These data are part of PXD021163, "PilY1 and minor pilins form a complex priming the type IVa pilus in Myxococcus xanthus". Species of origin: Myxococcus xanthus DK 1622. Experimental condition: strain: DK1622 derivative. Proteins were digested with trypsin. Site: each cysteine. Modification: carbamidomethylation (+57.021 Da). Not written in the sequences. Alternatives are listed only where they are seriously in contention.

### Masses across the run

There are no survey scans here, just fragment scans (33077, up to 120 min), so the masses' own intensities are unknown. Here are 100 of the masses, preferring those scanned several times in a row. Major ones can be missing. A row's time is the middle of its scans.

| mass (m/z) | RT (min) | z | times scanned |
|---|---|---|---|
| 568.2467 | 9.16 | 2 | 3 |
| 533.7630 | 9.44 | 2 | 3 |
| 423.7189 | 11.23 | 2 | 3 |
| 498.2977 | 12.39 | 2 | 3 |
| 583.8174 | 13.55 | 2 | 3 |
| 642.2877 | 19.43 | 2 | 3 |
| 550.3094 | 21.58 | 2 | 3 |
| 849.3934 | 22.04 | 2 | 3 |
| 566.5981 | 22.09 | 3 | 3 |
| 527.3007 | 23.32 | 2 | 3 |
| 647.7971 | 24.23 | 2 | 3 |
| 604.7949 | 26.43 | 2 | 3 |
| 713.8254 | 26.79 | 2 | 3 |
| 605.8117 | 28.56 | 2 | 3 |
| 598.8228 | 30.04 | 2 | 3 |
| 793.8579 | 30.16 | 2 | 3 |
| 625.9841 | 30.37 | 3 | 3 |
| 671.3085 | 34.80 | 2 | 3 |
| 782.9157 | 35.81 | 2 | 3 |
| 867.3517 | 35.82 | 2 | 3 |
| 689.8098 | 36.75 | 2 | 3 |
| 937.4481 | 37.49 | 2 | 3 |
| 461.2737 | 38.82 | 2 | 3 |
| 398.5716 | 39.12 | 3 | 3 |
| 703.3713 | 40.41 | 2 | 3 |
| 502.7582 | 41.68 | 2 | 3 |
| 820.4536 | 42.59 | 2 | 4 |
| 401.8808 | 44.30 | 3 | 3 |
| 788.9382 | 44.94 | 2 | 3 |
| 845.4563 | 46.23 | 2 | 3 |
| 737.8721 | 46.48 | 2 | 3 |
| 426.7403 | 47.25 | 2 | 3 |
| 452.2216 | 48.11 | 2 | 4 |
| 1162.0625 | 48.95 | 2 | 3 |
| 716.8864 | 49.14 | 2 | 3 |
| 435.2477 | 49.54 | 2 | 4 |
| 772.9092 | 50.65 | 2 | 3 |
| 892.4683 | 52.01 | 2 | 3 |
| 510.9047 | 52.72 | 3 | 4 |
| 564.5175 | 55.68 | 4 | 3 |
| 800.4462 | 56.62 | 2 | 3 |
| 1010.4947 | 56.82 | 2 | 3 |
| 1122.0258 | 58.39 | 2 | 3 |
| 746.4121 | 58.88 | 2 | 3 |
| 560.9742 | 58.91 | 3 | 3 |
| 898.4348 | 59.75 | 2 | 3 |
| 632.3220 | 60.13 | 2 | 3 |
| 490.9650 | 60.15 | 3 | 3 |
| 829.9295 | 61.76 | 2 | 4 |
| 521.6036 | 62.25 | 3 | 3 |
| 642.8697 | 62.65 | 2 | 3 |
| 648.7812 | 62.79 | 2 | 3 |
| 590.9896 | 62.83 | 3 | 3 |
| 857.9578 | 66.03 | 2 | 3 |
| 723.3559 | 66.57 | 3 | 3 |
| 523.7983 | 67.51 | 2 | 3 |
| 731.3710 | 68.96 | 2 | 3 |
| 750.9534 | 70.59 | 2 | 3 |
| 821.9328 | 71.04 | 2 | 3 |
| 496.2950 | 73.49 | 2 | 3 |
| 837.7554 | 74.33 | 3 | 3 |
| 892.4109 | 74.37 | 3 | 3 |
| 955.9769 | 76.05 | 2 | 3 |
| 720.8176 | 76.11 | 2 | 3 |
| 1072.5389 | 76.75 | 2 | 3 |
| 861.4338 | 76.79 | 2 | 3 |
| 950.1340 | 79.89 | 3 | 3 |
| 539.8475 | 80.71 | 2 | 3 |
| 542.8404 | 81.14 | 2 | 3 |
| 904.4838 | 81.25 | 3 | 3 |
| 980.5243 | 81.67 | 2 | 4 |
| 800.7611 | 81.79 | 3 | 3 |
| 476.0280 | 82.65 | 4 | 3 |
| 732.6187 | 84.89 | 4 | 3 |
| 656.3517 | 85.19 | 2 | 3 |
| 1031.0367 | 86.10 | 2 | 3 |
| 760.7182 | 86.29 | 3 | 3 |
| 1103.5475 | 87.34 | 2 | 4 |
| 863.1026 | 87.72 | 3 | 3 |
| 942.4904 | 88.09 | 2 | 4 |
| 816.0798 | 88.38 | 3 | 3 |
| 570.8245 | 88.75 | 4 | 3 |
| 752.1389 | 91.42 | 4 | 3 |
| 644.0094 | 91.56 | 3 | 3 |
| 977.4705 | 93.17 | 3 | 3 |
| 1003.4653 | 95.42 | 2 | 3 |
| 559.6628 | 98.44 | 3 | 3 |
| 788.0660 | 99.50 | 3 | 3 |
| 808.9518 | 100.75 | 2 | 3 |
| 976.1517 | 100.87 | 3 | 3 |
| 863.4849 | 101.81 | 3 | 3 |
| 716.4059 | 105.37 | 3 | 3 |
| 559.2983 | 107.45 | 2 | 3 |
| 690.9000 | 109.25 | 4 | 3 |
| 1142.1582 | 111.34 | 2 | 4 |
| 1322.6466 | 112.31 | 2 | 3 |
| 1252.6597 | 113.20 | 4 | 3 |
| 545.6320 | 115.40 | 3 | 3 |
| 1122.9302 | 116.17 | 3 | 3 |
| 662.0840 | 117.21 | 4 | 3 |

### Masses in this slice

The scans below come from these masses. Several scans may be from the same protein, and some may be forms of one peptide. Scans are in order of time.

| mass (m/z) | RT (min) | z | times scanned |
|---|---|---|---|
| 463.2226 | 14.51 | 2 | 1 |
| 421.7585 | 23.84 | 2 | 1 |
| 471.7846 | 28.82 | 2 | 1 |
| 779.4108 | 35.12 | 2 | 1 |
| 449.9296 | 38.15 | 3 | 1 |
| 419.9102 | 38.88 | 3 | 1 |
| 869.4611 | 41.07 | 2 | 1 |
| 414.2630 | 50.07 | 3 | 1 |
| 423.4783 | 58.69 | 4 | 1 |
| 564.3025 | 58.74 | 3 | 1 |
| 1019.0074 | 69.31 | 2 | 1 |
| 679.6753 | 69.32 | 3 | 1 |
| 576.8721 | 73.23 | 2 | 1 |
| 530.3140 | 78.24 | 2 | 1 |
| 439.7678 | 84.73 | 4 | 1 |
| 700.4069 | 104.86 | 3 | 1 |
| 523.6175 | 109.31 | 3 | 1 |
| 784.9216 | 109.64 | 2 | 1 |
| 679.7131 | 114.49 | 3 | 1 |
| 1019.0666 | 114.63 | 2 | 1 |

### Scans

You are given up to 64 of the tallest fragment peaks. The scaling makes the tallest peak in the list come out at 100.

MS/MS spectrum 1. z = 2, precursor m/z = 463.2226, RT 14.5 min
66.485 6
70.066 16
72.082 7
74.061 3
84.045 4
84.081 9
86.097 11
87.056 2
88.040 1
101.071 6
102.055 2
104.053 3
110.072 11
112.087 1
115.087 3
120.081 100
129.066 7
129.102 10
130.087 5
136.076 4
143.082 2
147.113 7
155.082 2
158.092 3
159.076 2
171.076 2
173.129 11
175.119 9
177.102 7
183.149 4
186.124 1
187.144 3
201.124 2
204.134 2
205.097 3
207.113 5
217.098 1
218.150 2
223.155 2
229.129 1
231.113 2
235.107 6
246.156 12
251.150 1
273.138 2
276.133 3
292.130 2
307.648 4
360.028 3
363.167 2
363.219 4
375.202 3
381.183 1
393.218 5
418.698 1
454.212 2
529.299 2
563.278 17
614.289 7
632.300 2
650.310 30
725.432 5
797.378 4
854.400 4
Peak assignments: y1 at 175.119, y2 at 246.156, y3 at 375.202, y5 at 563.278, y6 at 650.310, y7 at 797.378, y8 at 854.400, b2 at 129.066, b3 at 276.133, b4 at 363.167, y1-NH3 at 158.092, y2-NH3 at 229.129, y5-H2O 2+ at 273.138, y6-H2O at 632.300, y8-H2O 2+ at 418.698, a2 at 101.071, precursor-H2O 2+ at 454.212, GF-CO internal at 177.102, GF internal at 205.097, FS-CO internal at 207.113, FS-H2O internal at 217.098, FS internal at 235.107, GFS internal at 292.130, immonium T at 74.061, immonium E-H2O at 84.045, immonium E at 102.055, immonium R-NH3 at 112.087, immonium F at 120.081
ID: AGFSTSEAR, confident

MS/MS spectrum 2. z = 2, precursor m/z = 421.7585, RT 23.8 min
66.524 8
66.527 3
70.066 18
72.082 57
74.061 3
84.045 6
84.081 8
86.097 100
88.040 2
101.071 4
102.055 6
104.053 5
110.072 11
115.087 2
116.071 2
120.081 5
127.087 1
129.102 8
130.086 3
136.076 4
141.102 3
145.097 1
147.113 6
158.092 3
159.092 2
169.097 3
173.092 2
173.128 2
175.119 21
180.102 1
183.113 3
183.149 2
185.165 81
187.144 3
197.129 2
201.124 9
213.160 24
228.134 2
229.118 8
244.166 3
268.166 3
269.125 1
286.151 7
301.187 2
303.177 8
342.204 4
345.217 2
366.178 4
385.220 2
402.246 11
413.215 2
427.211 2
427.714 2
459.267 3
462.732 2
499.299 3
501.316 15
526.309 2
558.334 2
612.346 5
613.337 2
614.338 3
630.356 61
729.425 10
Peak assignments: y1 at 175.119, y2 at 303.177, y3 at 402.246, y4 at 501.316, y5 at 630.356, y6 at 729.425, b2 at 213.160, b3 at 342.204, y1-NH3 at 158.092, y2-NH3 at 286.151, y3-NH3 at 385.220, y5-H2O at 612.346, a2 at 185.165, VE-CO internal at 201.124, VQ internal at 228.134, VE internal at 229.118, immonium V at 72.082, immonium E-H2O at 84.045, immonium L/I at 86.097, immonium Q at 101.071, immonium E at 102.055
ID: LVEVVQR, confident

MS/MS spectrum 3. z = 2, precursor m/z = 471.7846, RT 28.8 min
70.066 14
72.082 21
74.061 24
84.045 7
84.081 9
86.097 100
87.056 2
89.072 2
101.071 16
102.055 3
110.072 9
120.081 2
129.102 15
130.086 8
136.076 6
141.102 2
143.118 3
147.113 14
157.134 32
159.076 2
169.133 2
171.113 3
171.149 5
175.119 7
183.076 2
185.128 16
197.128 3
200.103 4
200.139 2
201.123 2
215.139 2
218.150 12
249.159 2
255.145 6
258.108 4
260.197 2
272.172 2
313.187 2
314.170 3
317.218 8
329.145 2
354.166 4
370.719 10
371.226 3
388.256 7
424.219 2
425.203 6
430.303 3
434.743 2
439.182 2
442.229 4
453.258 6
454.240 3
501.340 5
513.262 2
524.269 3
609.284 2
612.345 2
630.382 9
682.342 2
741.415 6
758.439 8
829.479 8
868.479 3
Peak assignments: y1 at 147.113, y2 at 218.150, y3 at 317.218, y4 at 388.256, y5 at 501.340, y6 at 630.382, y7 at 758.439, y8 at 829.479, b2 at 185.128, b3 at 313.187, b4 at 442.229, y1-H2O at 129.102, y1-NH3 at 130.086, y2-H2O at 200.139, y2-NH3 at 201.123, y4-NH3 at 371.226, y7-NH3 at 741.415, y7-H2O 2+ at 370.719, b4-H2O at 424.219, b4-NH3 at 425.203, a2 at 157.134, AV-CO internal at 143.118, AV internal at 171.113, AQ internal at 200.103, QE internal at 258.108, ELA internal at 314.170, AQE internal at 329.145, immonium V at 72.082, immonium E-H2O at 84.045, immonium K-NH3 at 84.081, immonium L/I at 86.097, immonium Q at 101.071, immonium E at 102.055
ID: LAQELAVAK, confident

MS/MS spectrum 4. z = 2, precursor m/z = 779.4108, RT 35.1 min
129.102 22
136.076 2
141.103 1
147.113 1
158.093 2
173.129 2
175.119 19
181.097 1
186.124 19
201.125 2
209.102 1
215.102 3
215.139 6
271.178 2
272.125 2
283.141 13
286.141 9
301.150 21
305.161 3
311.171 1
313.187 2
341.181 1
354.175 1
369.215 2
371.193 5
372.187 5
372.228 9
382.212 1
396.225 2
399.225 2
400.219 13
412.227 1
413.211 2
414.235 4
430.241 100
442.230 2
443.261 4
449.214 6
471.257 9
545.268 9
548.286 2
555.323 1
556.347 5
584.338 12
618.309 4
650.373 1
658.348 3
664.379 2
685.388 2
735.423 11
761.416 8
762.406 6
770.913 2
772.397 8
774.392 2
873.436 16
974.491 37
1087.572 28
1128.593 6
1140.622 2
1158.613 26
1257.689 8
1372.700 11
Peak assignments: y1 at 175.119, y4 at 430.241, y5 at 545.268, y6 at 658.348, y7 at 772.397, y8 at 873.436, y9 at 974.491, y10 at 1087.572, y11 at 1158.613, y12 at 1257.689, y13 at 1372.700, b2 at 186.124, b3 at 301.150, b4 at 400.219, b5 at 471.257, b6 at 584.338, b7 at 685.388, b11 at 1128.593, y1-NH3 at 158.093, y4-H2O at 412.227, y4-NH3 at 413.211, b3-H2O at 283.141, b4-H2O at 382.212, b9-NH3 2+ at 442.230, a5 at 443.261, a6 at 556.347, DV internal at 215.102, LT internal at 215.139, DVA internal at 286.141, DVAL internal at 399.225, KDVA internal at 414.235
ID: GKDVALTTNIDPSAR, probable

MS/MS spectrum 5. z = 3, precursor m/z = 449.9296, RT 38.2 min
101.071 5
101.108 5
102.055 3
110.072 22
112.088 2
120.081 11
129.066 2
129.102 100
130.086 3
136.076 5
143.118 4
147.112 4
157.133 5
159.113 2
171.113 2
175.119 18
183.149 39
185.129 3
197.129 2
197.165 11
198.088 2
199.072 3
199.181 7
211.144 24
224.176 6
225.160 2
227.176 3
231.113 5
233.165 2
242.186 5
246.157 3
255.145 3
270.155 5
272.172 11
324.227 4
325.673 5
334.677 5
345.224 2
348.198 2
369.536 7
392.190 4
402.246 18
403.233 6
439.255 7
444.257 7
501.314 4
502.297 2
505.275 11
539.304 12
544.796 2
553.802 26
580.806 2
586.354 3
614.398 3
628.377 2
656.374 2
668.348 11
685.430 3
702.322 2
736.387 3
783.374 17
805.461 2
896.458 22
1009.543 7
Peak assignments: y1 at 175.119, y2 at 246.157, y3 at 345.224, y4 at 402.246, y5 at 539.304, y5 2+ at 270.155, y6 at 668.348, y6 2+ at 334.677, y7 at 783.374, y7 2+ at 392.190, y8 at 896.458, y9 at 1009.543, y9 2+ at 505.275, y10 2+ at 553.802, y10 3+ at 369.536, b2 at 242.186, y6-H2O 2+ at 325.673, y10-H2O 2+ at 544.796, b2-H2O at 224.176, b2-NH3 at 225.160, a1 at 101.108, precursor-NH3 3+ at 444.257, LPL internal at 324.227, PLLD internal at 439.255, immonium E at 102.055, immonium H at 110.072, immonium R-NH3 at 112.088
ID: KLPLLDEHGVAR, confident

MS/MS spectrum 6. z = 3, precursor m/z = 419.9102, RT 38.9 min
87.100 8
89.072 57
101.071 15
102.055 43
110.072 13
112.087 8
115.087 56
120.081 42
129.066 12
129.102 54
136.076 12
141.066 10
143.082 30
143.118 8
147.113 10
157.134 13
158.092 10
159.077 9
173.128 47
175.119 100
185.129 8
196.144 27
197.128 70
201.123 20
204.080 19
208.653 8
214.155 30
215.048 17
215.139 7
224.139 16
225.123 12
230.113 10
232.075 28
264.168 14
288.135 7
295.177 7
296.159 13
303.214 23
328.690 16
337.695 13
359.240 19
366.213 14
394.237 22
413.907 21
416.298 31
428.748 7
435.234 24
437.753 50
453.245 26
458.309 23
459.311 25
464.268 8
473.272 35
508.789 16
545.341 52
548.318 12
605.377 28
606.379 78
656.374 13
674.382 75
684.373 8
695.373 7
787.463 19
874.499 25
Peak assignments: y1 at 175.119, y2 at 303.214, y3 at 416.298, y3 2+ at 208.653, y4 at 545.341, y5 at 674.382, y5 2+ at 337.695, y6 at 787.463, y6 2+ at 394.237, y7 at 874.499, y7 2+ at 437.753, y8 2+ at 473.272, y9 2+ at 508.789, y1-NH3 at 158.092, y4-H2O 2+ at 264.168, y5-H2O at 656.374, y5-H2O 2+ at 328.690, y7-H2O 2+ at 428.748, y8-H2O 2+ at 464.268, b2-H2O at 224.139, b2-NH3 at 225.123, b3-H2O at 295.177, b3-NH3 at 296.159, b4-H2O at 366.213, b5-H2O at 453.245, b7-H2O at 695.373, a1 at 101.071, a2 at 214.155, precursor-H2O 3+ at 413.907, AA-CO internal at 115.087, AS-H2O internal at 141.066, AA internal at 143.082, LA-CO internal at 157.134, AS internal at 159.077, SL-CO internal at 173.128, LA internal at 185.129, SL internal at 201.123, AAS internal at 230.113, immonium E at 102.055, immonium R-NH3 at 112.087
ID: QLAASLEEIKR, confident

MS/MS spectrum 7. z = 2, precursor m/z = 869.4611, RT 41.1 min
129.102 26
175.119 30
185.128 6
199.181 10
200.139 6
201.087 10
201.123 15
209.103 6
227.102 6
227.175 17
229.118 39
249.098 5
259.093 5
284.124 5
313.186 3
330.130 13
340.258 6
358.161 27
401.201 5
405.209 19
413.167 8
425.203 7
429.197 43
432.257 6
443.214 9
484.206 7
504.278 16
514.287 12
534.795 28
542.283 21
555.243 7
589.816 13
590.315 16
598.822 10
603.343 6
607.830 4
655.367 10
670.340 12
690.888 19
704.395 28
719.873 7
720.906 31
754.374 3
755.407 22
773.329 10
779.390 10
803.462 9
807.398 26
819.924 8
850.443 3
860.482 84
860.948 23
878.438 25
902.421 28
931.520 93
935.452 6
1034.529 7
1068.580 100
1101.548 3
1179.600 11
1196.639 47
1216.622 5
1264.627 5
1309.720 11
Peak assignments: y1 at 175.119, y3 at 405.209, y4 at 504.278, y5 at 603.343, y6 at 704.395, y7 at 803.462, y8 at 860.482, y9 at 931.520, y10 at 1068.580, y10 2+ at 534.795, y11 at 1196.639, y11 2+ at 598.822, y12 at 1309.720, y12 2+ at 655.367, y13 2+ at 690.888, y14 2+ at 755.407, y15 2+ at 819.924, b2 at 229.118, b3 at 358.161, b4 at 429.197, b5 at 542.283, b6 at 670.340, b7 at 807.398, b8 at 878.438, b9 at 935.452, b10 at 1034.529, y11-NH3 at 1179.600, y11-H2O 2+ at 589.816, y11-NH3 2+ at 590.315, b12-H2O at 1216.622, a2 at 201.123, a4 at 401.201, a5 at 514.287, a8 at 850.443, precursor-NH3 2+ at 860.948, AL internal at 185.128, EA internal at 201.087, HA internal at 209.103, EE internal at 259.093, ALQ internal at 313.186, EEA internal at 330.130, EEAL internal at 443.214
ID: VEEALQHAGVTVVTER, confident

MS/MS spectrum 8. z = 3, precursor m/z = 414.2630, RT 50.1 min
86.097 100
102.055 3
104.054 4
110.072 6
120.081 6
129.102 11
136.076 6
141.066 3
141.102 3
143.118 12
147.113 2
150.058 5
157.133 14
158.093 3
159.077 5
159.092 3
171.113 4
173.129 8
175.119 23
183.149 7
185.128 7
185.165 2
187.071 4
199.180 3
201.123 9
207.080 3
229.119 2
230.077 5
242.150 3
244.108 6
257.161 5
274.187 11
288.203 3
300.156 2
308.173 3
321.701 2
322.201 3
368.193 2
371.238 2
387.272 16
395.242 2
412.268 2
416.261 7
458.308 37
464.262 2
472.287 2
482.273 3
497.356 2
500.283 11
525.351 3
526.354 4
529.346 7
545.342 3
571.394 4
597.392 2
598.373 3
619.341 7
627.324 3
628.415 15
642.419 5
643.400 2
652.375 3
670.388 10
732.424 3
Peak assignments: y1 at 175.119, y2 at 274.187, y3 at 387.272, y4 at 458.308, y5 at 571.394, y6 at 628.415, b6 at 500.283, b8 at 670.388, y1-NH3 at 158.093, y2-NH3 at 257.161, b6-H2O at 482.273, b8-H2O at 652.375, a6 at 472.287, GT-H2O internal at 141.066, GL-CO internal at 143.118, LA-CO internal at 157.133, GT internal at 159.077, GL internal at 171.113, LA internal at 185.128, GLA internal at 242.150, immonium L/I at 86.097
ID: KVGGTGLGLAIVR, confident

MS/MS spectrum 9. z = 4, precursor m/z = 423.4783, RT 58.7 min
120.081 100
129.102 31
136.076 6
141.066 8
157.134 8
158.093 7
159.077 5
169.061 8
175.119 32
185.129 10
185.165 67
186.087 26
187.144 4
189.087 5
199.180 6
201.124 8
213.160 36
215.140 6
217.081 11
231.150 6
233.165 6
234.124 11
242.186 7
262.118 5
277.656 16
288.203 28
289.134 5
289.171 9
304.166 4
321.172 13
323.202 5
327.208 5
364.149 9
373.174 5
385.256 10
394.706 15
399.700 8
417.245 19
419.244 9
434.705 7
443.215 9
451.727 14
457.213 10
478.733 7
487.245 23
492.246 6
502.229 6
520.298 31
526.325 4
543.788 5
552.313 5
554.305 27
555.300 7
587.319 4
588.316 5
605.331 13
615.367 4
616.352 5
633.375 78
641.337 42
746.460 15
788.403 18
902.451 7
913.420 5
Peak assignments: y1 at 175.119, y2 at 288.203, y3 at 417.245, y4 at 554.305, y4 2+ at 277.656, y5 at 641.337, y5 2+ at 321.172, y6 at 788.403, y6 2+ at 394.706, y7 at 902.451, y7 2+ at 451.727, y8 2+ at 487.245, y9 2+ at 543.788, b2 at 242.186, b5 at 605.331, y1-NH3 at 158.093, y7-NH3 2+ at 443.215, y8-NH3 2+ at 478.733, b5-H2O at 587.319, LA-CO internal at 157.134, LA internal at 185.129, AN internal at 186.087, SE-CO internal at 189.087, SE internal at 217.081, NF-CO internal at 234.124, NF internal at 262.118, SEF internal at 364.149, KSEF internal at 492.246, immonium F at 120.081
ID: LKSEFLANFSHEIR, confident

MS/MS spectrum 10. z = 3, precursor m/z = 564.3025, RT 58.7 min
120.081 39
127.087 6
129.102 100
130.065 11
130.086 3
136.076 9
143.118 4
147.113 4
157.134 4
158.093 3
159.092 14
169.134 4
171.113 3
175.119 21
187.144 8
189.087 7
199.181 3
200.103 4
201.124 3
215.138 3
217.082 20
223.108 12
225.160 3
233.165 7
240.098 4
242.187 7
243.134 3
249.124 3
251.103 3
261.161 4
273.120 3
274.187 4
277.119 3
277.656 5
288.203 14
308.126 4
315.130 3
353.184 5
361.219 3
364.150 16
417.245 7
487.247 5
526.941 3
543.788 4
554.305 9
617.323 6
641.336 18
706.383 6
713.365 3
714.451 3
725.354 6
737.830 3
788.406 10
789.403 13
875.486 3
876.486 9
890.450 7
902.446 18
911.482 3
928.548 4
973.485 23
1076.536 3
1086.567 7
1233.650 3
Same neutral mass as scan 9, at another charge and at about the same time. The peaks in common include that scan's y3, y4, y4 2+, y5, y6, y7, y8 2+ and y9 2+.
Peak assignments: y1 at 175.119, y2 at 288.203, y3 at 417.245, y4 at 554.305, y4 2+ at 277.656, y5 at 641.336, y6 at 788.406, y7 at 902.446, y8 at 973.485, y8 2+ at 487.247, y9 at 1086.567, y9 2+ at 543.788, y10 2+ at 617.323, y12 2+ at 725.354, y13 2+ at 789.403, b2 at 242.187, y1-NH3 at 158.093, b2-NH3 at 225.160, SEF internal at 364.150, immonium F at 120.081
ID: LKSEFLANFSHEIR, confident

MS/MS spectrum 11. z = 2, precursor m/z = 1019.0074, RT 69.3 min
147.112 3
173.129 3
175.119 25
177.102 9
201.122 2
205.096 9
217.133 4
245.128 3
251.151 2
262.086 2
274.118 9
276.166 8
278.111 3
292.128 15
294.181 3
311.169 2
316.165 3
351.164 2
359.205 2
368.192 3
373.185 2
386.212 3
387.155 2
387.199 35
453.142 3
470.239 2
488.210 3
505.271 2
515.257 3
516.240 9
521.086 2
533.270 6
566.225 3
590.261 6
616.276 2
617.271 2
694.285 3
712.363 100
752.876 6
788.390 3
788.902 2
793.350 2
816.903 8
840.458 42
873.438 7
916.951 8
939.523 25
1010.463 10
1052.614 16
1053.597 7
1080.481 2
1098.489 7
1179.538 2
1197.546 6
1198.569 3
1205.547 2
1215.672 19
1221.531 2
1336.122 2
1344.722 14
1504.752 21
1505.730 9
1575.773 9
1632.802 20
Peak assignments: y1 at 175.119, y3 at 387.199, y4 at 516.240, y6 at 712.363, y7 at 840.458, y8 at 939.523, y9 at 1052.614, y10 at 1215.672, y11 at 1344.722, y12 at 1504.752, y12 2+ at 752.876, y13 at 1575.773, y13 2+ at 788.390, y14 at 1632.802, y14 2+ at 816.903, y15 2+ at 873.438, y16 2+ at 916.951, b2 at 205.096, b3 at 292.128, b6 at 533.270, b10 at 1098.489, b11 at 1197.546, b3-H2O at 274.118, b6-H2O at 515.257, b10-H2O at 1080.481, b11-H2O at 1179.538, a2 at 177.102, SL-CO internal at 173.129, SL internal at 201.122, CEY internal at 453.142, CEYL internal at 566.225
ID: GFSLGACEYLVKPVEPDR, confident

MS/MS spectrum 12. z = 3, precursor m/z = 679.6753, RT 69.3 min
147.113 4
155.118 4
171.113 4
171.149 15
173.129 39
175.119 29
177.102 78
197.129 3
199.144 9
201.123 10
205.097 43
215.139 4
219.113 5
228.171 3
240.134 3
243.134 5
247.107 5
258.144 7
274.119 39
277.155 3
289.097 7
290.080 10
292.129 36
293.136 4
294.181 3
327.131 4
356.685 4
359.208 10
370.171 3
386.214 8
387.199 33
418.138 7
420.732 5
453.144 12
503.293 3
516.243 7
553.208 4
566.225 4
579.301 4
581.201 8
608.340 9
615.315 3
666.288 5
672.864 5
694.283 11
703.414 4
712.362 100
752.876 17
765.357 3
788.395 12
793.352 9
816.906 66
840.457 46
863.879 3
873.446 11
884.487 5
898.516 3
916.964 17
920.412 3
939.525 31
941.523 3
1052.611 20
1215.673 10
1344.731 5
Same neutral mass as scan 11, at another charge and at about the same time. Shared peaks include scan 11's y8, y9, y10, y12 2+, y13 2+, y14 2+, y15 2+ and y16 2+.
Peak assignments: y1 at 175.119, y3 at 387.199, y4 at 516.243, y5 at 615.315, y6 at 712.362, y6 2+ at 356.685, y7 at 840.457, y7 2+ at 420.732, y8 at 939.525, y9 at 1052.611, y10 at 1215.673, y10 2+ at 608.340, y11 2+ at 672.864, y12 2+ at 752.876, y13 2+ at 788.395, y14 2+ at 816.906, y15 2+ at 873.446, y16 2+ at 916.964, b2 at 205.097, b3 at 292.129, y3-NH3 at 370.171, b3-H2O at 274.119, a2 at 177.102, LG internal at 171.113, SL-CO internal at 173.129, PV internal at 197.129, SL internal at 201.123, VK internal at 228.171, SLG-H2O internal at 240.134, SLG internal at 258.144, YL internal at 277.155, GAC internal at 289.097, CE internal at 290.080, GACE internal at 418.138, CEY internal at 453.144, CEYL internal at 566.225
ID: GFSLGACEYLVKPVEPDR, confident

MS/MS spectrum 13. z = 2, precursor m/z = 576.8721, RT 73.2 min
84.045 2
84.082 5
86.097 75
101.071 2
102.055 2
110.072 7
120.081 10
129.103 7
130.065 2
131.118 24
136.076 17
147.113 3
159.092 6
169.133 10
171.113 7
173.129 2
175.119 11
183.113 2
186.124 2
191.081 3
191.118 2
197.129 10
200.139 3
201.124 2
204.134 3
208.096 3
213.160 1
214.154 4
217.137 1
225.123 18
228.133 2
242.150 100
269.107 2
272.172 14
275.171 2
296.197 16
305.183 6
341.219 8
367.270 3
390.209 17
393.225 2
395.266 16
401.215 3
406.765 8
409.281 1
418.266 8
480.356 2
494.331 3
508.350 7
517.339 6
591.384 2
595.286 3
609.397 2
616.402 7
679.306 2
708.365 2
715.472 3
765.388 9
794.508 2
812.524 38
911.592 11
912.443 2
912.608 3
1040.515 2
Peak assignments: y1 at 147.113, y2 at 204.134, y3 at 305.183, y4 at 418.266, y5 at 517.339, y6 at 616.402, y7 at 715.472, y8 at 812.524, y8 2+ at 406.765, y9 at 911.592, b2 at 242.150, b3 at 341.219, y1-H2O at 129.103, y2-H2O at 186.124, y8-H2O at 794.508, b2-NH3 at 225.123, a2 at 214.154, VP-CO internal at 169.133, VP internal at 197.129, QV-CO internal at 200.139, VL internal at 213.160, QV internal at 228.133, VPV internal at 296.197, VPVV internal at 395.266, PVVVL internal at 508.350, PVVVLT internal at 609.397, immonium Q-NH3 at 84.045, immonium K-NH3 at 84.082, immonium L/I at 86.097, immonium Q at 101.071
ID: LQVPVVVLTGK, confident
Probable second peptide in the scan: LGAFGLSDAFR, charge 2, m/z 577.30; its peaks: b2 at 171.113, y1 at 175.119, y3 at 393.225, y5 at 595.286, y6 at 708.365, y7 at 765.388, y10 at 1040.515

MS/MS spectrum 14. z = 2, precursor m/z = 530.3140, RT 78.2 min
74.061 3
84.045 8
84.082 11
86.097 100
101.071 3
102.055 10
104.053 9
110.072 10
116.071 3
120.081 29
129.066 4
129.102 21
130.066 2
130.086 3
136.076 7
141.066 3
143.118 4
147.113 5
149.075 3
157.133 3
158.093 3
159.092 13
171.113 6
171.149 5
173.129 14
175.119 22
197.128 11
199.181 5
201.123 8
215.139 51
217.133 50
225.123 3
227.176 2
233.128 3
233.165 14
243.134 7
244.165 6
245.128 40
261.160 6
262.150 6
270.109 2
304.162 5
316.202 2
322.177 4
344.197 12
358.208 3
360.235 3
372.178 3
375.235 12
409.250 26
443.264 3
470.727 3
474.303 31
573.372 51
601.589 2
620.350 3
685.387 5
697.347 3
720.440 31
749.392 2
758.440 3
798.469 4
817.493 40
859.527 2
Peak assignments: y1 at 175.119, y2 at 262.150, y3 at 375.235, y4 at 474.303, y5 at 573.372, y6 at 720.440, y7 at 817.493, y7 2+ at 409.250, b2 at 243.134, b6 at 685.387, b7 at 798.469, y1-NH3 at 158.093, y3-NH3 at 358.208, b2-H2O at 225.123, b3-H2O at 322.177, a1 at 102.055, a2 at 215.139, LS-CO internal at 173.129, LS internal at 201.123, PF-CO internal at 217.133, PF internal at 245.128, PFV internal at 344.197, PFVV internal at 443.264, immonium E-H2O at 84.045, immonium L/I at 86.097, immonium F at 120.081
ID: ELPFVVLSR, confident

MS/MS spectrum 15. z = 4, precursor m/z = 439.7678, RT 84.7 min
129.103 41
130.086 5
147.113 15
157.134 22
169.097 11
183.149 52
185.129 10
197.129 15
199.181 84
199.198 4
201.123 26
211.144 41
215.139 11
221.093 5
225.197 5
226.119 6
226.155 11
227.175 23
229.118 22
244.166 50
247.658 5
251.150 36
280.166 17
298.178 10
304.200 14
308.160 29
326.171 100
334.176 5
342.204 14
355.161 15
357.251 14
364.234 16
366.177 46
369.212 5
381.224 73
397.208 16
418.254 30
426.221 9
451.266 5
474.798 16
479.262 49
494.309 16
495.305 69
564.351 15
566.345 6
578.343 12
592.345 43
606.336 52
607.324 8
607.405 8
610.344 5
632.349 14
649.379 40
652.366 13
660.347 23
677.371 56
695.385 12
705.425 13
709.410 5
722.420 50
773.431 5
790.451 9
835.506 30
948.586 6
Peak assignments: y1 at 147.113, y2 at 244.166, y3 at 357.251, y4 at 494.309, y4 2+ at 247.658, y5 2+ at 304.200, y6 at 722.420, y7 at 835.506, y7 2+ at 418.254, y8 at 948.586, y8 2+ at 474.798, b6 at 695.385, y1-H2O at 129.103, y1-NH3 at 130.086, y2-H2O at 226.155, b3-H2O at 381.224, b4-NH3 at 479.262, b5-H2O at 606.336, b5-NH3 at 607.324, b6-H2O at 677.371, b7-H2O at 790.451, a2 at 215.139, LLD internal at 342.204, IHL internal at 364.234, DIH internal at 366.177, LRPQ internal at 495.305
ID: ELRPQAILLDIHLPK, confident

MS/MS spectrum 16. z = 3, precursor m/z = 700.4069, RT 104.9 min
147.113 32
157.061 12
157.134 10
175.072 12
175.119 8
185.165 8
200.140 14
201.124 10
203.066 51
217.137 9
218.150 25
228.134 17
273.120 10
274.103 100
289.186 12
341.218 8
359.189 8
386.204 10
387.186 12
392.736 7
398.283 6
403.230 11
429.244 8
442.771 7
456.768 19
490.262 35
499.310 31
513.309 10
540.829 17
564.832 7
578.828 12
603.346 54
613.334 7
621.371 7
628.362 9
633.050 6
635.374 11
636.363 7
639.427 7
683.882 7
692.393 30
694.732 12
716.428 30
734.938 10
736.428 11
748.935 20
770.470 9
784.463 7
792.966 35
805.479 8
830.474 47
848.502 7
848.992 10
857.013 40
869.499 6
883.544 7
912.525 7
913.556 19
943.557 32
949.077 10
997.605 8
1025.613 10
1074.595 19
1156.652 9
Peak assignments: y1 at 147.113, y2 at 218.150, y3 at 289.186, y4 at 403.230, y5 at 490.262, y6 at 603.346, y7 at 716.428, y8 at 830.474, y9 at 943.557, y10 at 1074.595, y13 2+ at 736.428, y14 2+ at 792.966, y15 2+ at 857.013, y16 2+ at 913.556, y17 2+ at 949.077, y17 3+ at 633.050, b2 at 203.066, b3 at 274.103, b4 at 387.186, b6 at 628.362, b7 at 784.463, b7 2+ at 392.736, b8 at 912.525, b8 2+ at 456.768, b9 at 1025.613, b9 2+ at 513.309, b10 at 1156.652, b10 2+ at 578.828, b11 2+ at 635.374, b12 2+ at 692.393, b13 2+ at 748.935, b14 2+ at 805.479, b15 2+ at 848.992, y2-H2O at 200.140, y2-NH3 at 201.124, y4-NH3 at 386.204, y15-NH3 2+ at 848.502, b12-NH3 2+ at 683.882, a2 at 175.072, precursor-NH3 3+ at 694.732, LN internal at 228.134, SNA internal at 273.120, LNL internal at 341.218
ID: SDALKLRQIMLNLLSNAAK, confident

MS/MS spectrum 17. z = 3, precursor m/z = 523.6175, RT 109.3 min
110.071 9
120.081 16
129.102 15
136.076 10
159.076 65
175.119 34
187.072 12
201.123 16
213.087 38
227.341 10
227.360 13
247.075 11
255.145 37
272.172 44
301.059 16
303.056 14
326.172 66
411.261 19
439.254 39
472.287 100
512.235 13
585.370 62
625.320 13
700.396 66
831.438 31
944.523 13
Peak assignments: y1 at 175.119, y2 at 272.172, y4 at 472.287, y5 at 585.370, y6 at 700.396, y7 at 831.438, y8 at 944.523, b2 at 187.072, b5 at 512.235, b6 at 625.320, y2-NH3 at 255.145, a2 at 159.076, LS internal at 201.123, PD internal at 213.087, MD internal at 247.075, PDL internal at 326.172, LSLP internal at 411.261, PDLI internal at 439.254
ID: DAPDLILMDLSLPR, confident

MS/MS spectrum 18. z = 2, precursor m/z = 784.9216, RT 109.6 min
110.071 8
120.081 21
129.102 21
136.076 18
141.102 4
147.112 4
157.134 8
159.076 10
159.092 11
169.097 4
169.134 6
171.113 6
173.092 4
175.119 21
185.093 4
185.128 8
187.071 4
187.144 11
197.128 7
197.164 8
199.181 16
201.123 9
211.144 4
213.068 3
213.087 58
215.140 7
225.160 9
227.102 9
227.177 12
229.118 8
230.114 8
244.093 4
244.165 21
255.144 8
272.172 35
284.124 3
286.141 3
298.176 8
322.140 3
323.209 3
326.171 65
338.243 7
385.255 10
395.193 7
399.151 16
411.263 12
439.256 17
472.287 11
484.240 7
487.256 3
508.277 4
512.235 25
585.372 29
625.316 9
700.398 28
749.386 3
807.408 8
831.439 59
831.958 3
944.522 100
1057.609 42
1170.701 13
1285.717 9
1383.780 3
Same neutral mass as scan 17, in a different charge state and at about the same time. The peaks in common include that scan's b6, y1, y2, y4, y5, y6, y7 and y8.
Peak assignments: y1 at 175.119, y2 at 272.172, y3 at 385.255, y4 at 472.287, y5 at 585.372, y6 at 700.398, y7 at 831.439, y8 at 944.522, y9 at 1057.609, y10 at 1170.701, y11 at 1285.717, b2 at 187.071, b3 at 284.124, b4 at 399.151, b5 at 512.235, b6 at 625.316, y2-NH3 at 255.144, a2 at 159.076, a5 at 484.240, AP-CO internal at 141.102, AP internal at 169.097, PD-CO internal at 185.093, LI-CO internal at 199.181, LS internal at 201.123, LP internal at 211.144, PD internal at 213.087, LI internal at 227.177, DL internal at 229.118, SLP internal at 298.176, PDL internal at 326.171, LSLP internal at 411.263, PDLI internal at 439.256
ID: DAPDLILMDLSLPR, confident

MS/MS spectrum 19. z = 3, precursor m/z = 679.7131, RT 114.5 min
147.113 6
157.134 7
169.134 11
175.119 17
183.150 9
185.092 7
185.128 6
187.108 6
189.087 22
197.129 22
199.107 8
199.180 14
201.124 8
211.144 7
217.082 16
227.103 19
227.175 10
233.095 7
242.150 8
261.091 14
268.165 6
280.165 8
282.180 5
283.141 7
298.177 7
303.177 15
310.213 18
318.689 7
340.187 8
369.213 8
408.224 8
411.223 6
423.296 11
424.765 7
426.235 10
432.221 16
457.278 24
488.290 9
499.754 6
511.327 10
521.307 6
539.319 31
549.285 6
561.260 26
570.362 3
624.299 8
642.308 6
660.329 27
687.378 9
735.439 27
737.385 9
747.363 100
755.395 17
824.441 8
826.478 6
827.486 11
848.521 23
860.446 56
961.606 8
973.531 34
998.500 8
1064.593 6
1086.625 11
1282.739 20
Peak assignments: y1 at 175.119, y2 at 303.177, y3 at 432.221, y4 at 561.260, y5 at 660.329, y6 at 747.363, y7 at 860.446, y8 at 973.531, y9 at 1086.625, y11 at 1282.739, b2 at 217.082, b7 at 642.308, b8 at 755.395, b11 at 1064.593, b7-H2O at 624.299, b8-H2O at 737.385, a2 at 189.087, PV-CO internal at 169.134, IP-CO internal at 183.150, PS internal at 185.092, SV internal at 187.108, PV internal at 197.129, EP-CO internal at 199.107, IL-CO internal at 199.180, SL internal at 201.124, IP internal at 211.144, EP internal at 227.103, IL internal at 227.175, LAG internal at 242.150, GIP internal at 268.165, PSL-H2O internal at 280.165, PSL internal at 298.177, IPV internal at 310.213, PSLA internal at 369.213, IPVI internal at 423.296, PSLAG internal at 426.235, PSLAGI internal at 539.319
ID: SEPSLAGIPVILISVEEQR, confident
Probable second peptide in the scan: LAPLAEVVGPLFGAQIPAAAK, charge 3, m/z 678.40; its peaks: y1 at 147.113, b2 at 185.128, b3 at 282.180, y5 at 457.278, y6 at 570.362, y9 at 826.478

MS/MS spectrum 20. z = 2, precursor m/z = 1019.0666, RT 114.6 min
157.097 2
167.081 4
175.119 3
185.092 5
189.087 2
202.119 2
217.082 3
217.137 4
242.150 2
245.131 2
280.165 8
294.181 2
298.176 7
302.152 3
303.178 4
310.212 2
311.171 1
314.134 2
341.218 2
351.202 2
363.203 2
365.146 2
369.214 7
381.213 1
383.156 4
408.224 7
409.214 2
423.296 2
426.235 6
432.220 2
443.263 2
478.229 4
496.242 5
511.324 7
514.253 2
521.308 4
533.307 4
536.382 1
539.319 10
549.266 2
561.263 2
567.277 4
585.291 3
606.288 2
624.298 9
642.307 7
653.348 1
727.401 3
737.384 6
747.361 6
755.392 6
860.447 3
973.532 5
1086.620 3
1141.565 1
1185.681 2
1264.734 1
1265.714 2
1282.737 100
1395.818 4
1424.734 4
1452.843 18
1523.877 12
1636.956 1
The same neutral mass as scan 19, in a different charge state and at about the same time. Shared peaks include that scan's y2, y3, y4, y6, y7, y8, y9 and y11.
Peak assignments: y1 at 175.119, y2 at 303.178, y3 at 432.220, y4 at 561.263, y6 at 747.361, y7 at 860.447, y8 at 973.532, y9 at 1086.620, y10 at 1185.681, y11 at 1282.737, y12 at 1395.818, y13 at 1452.843, y14 at 1523.877, y15 at 1636.956, b2 at 217.082, b3 at 314.134, b5 at 514.253, b6 at 585.291, b7 at 642.307, b8 at 755.392, y11-H2O at 1264.734, y11-NH3 at 1265.714, b4-H2O at 383.156, b5-H2O at 496.242, b6-H2O at 567.277, b7-H2O at 624.298, b8-H2O at 737.384, a2 at 189.087, a8 at 727.401, PS-CO internal at 157.097, PS-H2O internal at 167.081, PS internal at 185.092, LAG internal at 242.150, PSL-H2O internal at 280.165, PSL internal at 298.176, IPV internal at 310.212, PSLA internal at 369.214, IPVI internal at 423.296, PSLAG internal at 426.235, PVILI internal at 536.382, PSLAGI internal at 539.319
ID: SEPSLAGIPVILISVEEQR, confident

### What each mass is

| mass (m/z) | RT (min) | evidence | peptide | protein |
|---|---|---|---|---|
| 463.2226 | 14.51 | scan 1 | AGFSTSEAR | histidine kinase (Q1DEC4) |
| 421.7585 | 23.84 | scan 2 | LVEVVQR | histidine kinase (Q1DEC4) |
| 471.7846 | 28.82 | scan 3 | LAQELAVAK | histidine kinase (Q1DEC4) |
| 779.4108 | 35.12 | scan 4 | GKDVALTTNIDPSAR | histidine kinase (Q1DEC4) |
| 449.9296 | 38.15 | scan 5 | KLPLLDEHGVAR | histidine kinase (Q1DEC4) |
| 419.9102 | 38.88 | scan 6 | QLAASLEEIKR | histidine kinase (Q1DEC4) |
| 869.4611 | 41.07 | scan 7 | VEEALQHAGVTVVTER | histidine kinase (Q1DEC4) |
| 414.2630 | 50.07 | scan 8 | KVGGTGLGLAIVR | histidine kinase (Q1DEC4) |
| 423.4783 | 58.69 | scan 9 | LKSEFLANFSHEIR | histidine kinase (Q1DEC4) |
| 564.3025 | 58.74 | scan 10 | LKSEFLANFSHEIR | histidine kinase (Q1DEC4) |
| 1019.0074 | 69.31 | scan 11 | GFSLGACEYLVKPVEPDR | histidine kinase (Q1DEC4) |
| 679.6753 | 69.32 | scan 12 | GFSLGACEYLVKPVEPDR | histidine kinase (Q1DEC4) |
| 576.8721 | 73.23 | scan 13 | LQVPVVVLTGK | histidine kinase (Q1DEC4) |
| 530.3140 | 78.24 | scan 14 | ELPFVVLSR | histidine kinase (Q1DEC4) |
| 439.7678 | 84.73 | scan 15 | ELRPQAILLDIHLPK | histidine kinase (Q1DEC4) |
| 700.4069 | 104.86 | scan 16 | SDALKLRQIMLNLLSNAAK | histidine kinase (Q1DEC4) |
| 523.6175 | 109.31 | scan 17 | DAPDLILMDLSLPR | histidine kinase (Q1DEC4) |
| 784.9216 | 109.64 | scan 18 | DAPDLILMDLSLPR | histidine kinase (Q1DEC4) |
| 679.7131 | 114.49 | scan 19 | SEPSLAGIPVILISVEEQR | histidine kinase (Q1DEC4) |
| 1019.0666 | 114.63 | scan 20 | SEPSLAGIPVILISVEEQR | histidine kinase (Q1DEC4) |

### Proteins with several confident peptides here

- Scans 1, 2, 3, 4, 5, 6, 7, 8, 9, 10, 11, 12, 13, 14, 15, 16, 17, 18, 19 and 20: 16 peptides of histidine kinase (MXAN_0733, Q1DEC4). These scans cover residues 29-44, 86-94, 241-252, 284-294, 326-334, 350-363, 446-460, 464-482, 533-545, 648-662, 674-692, 695-719, 754-762, 802-812 and 901-914 of its 981 residues.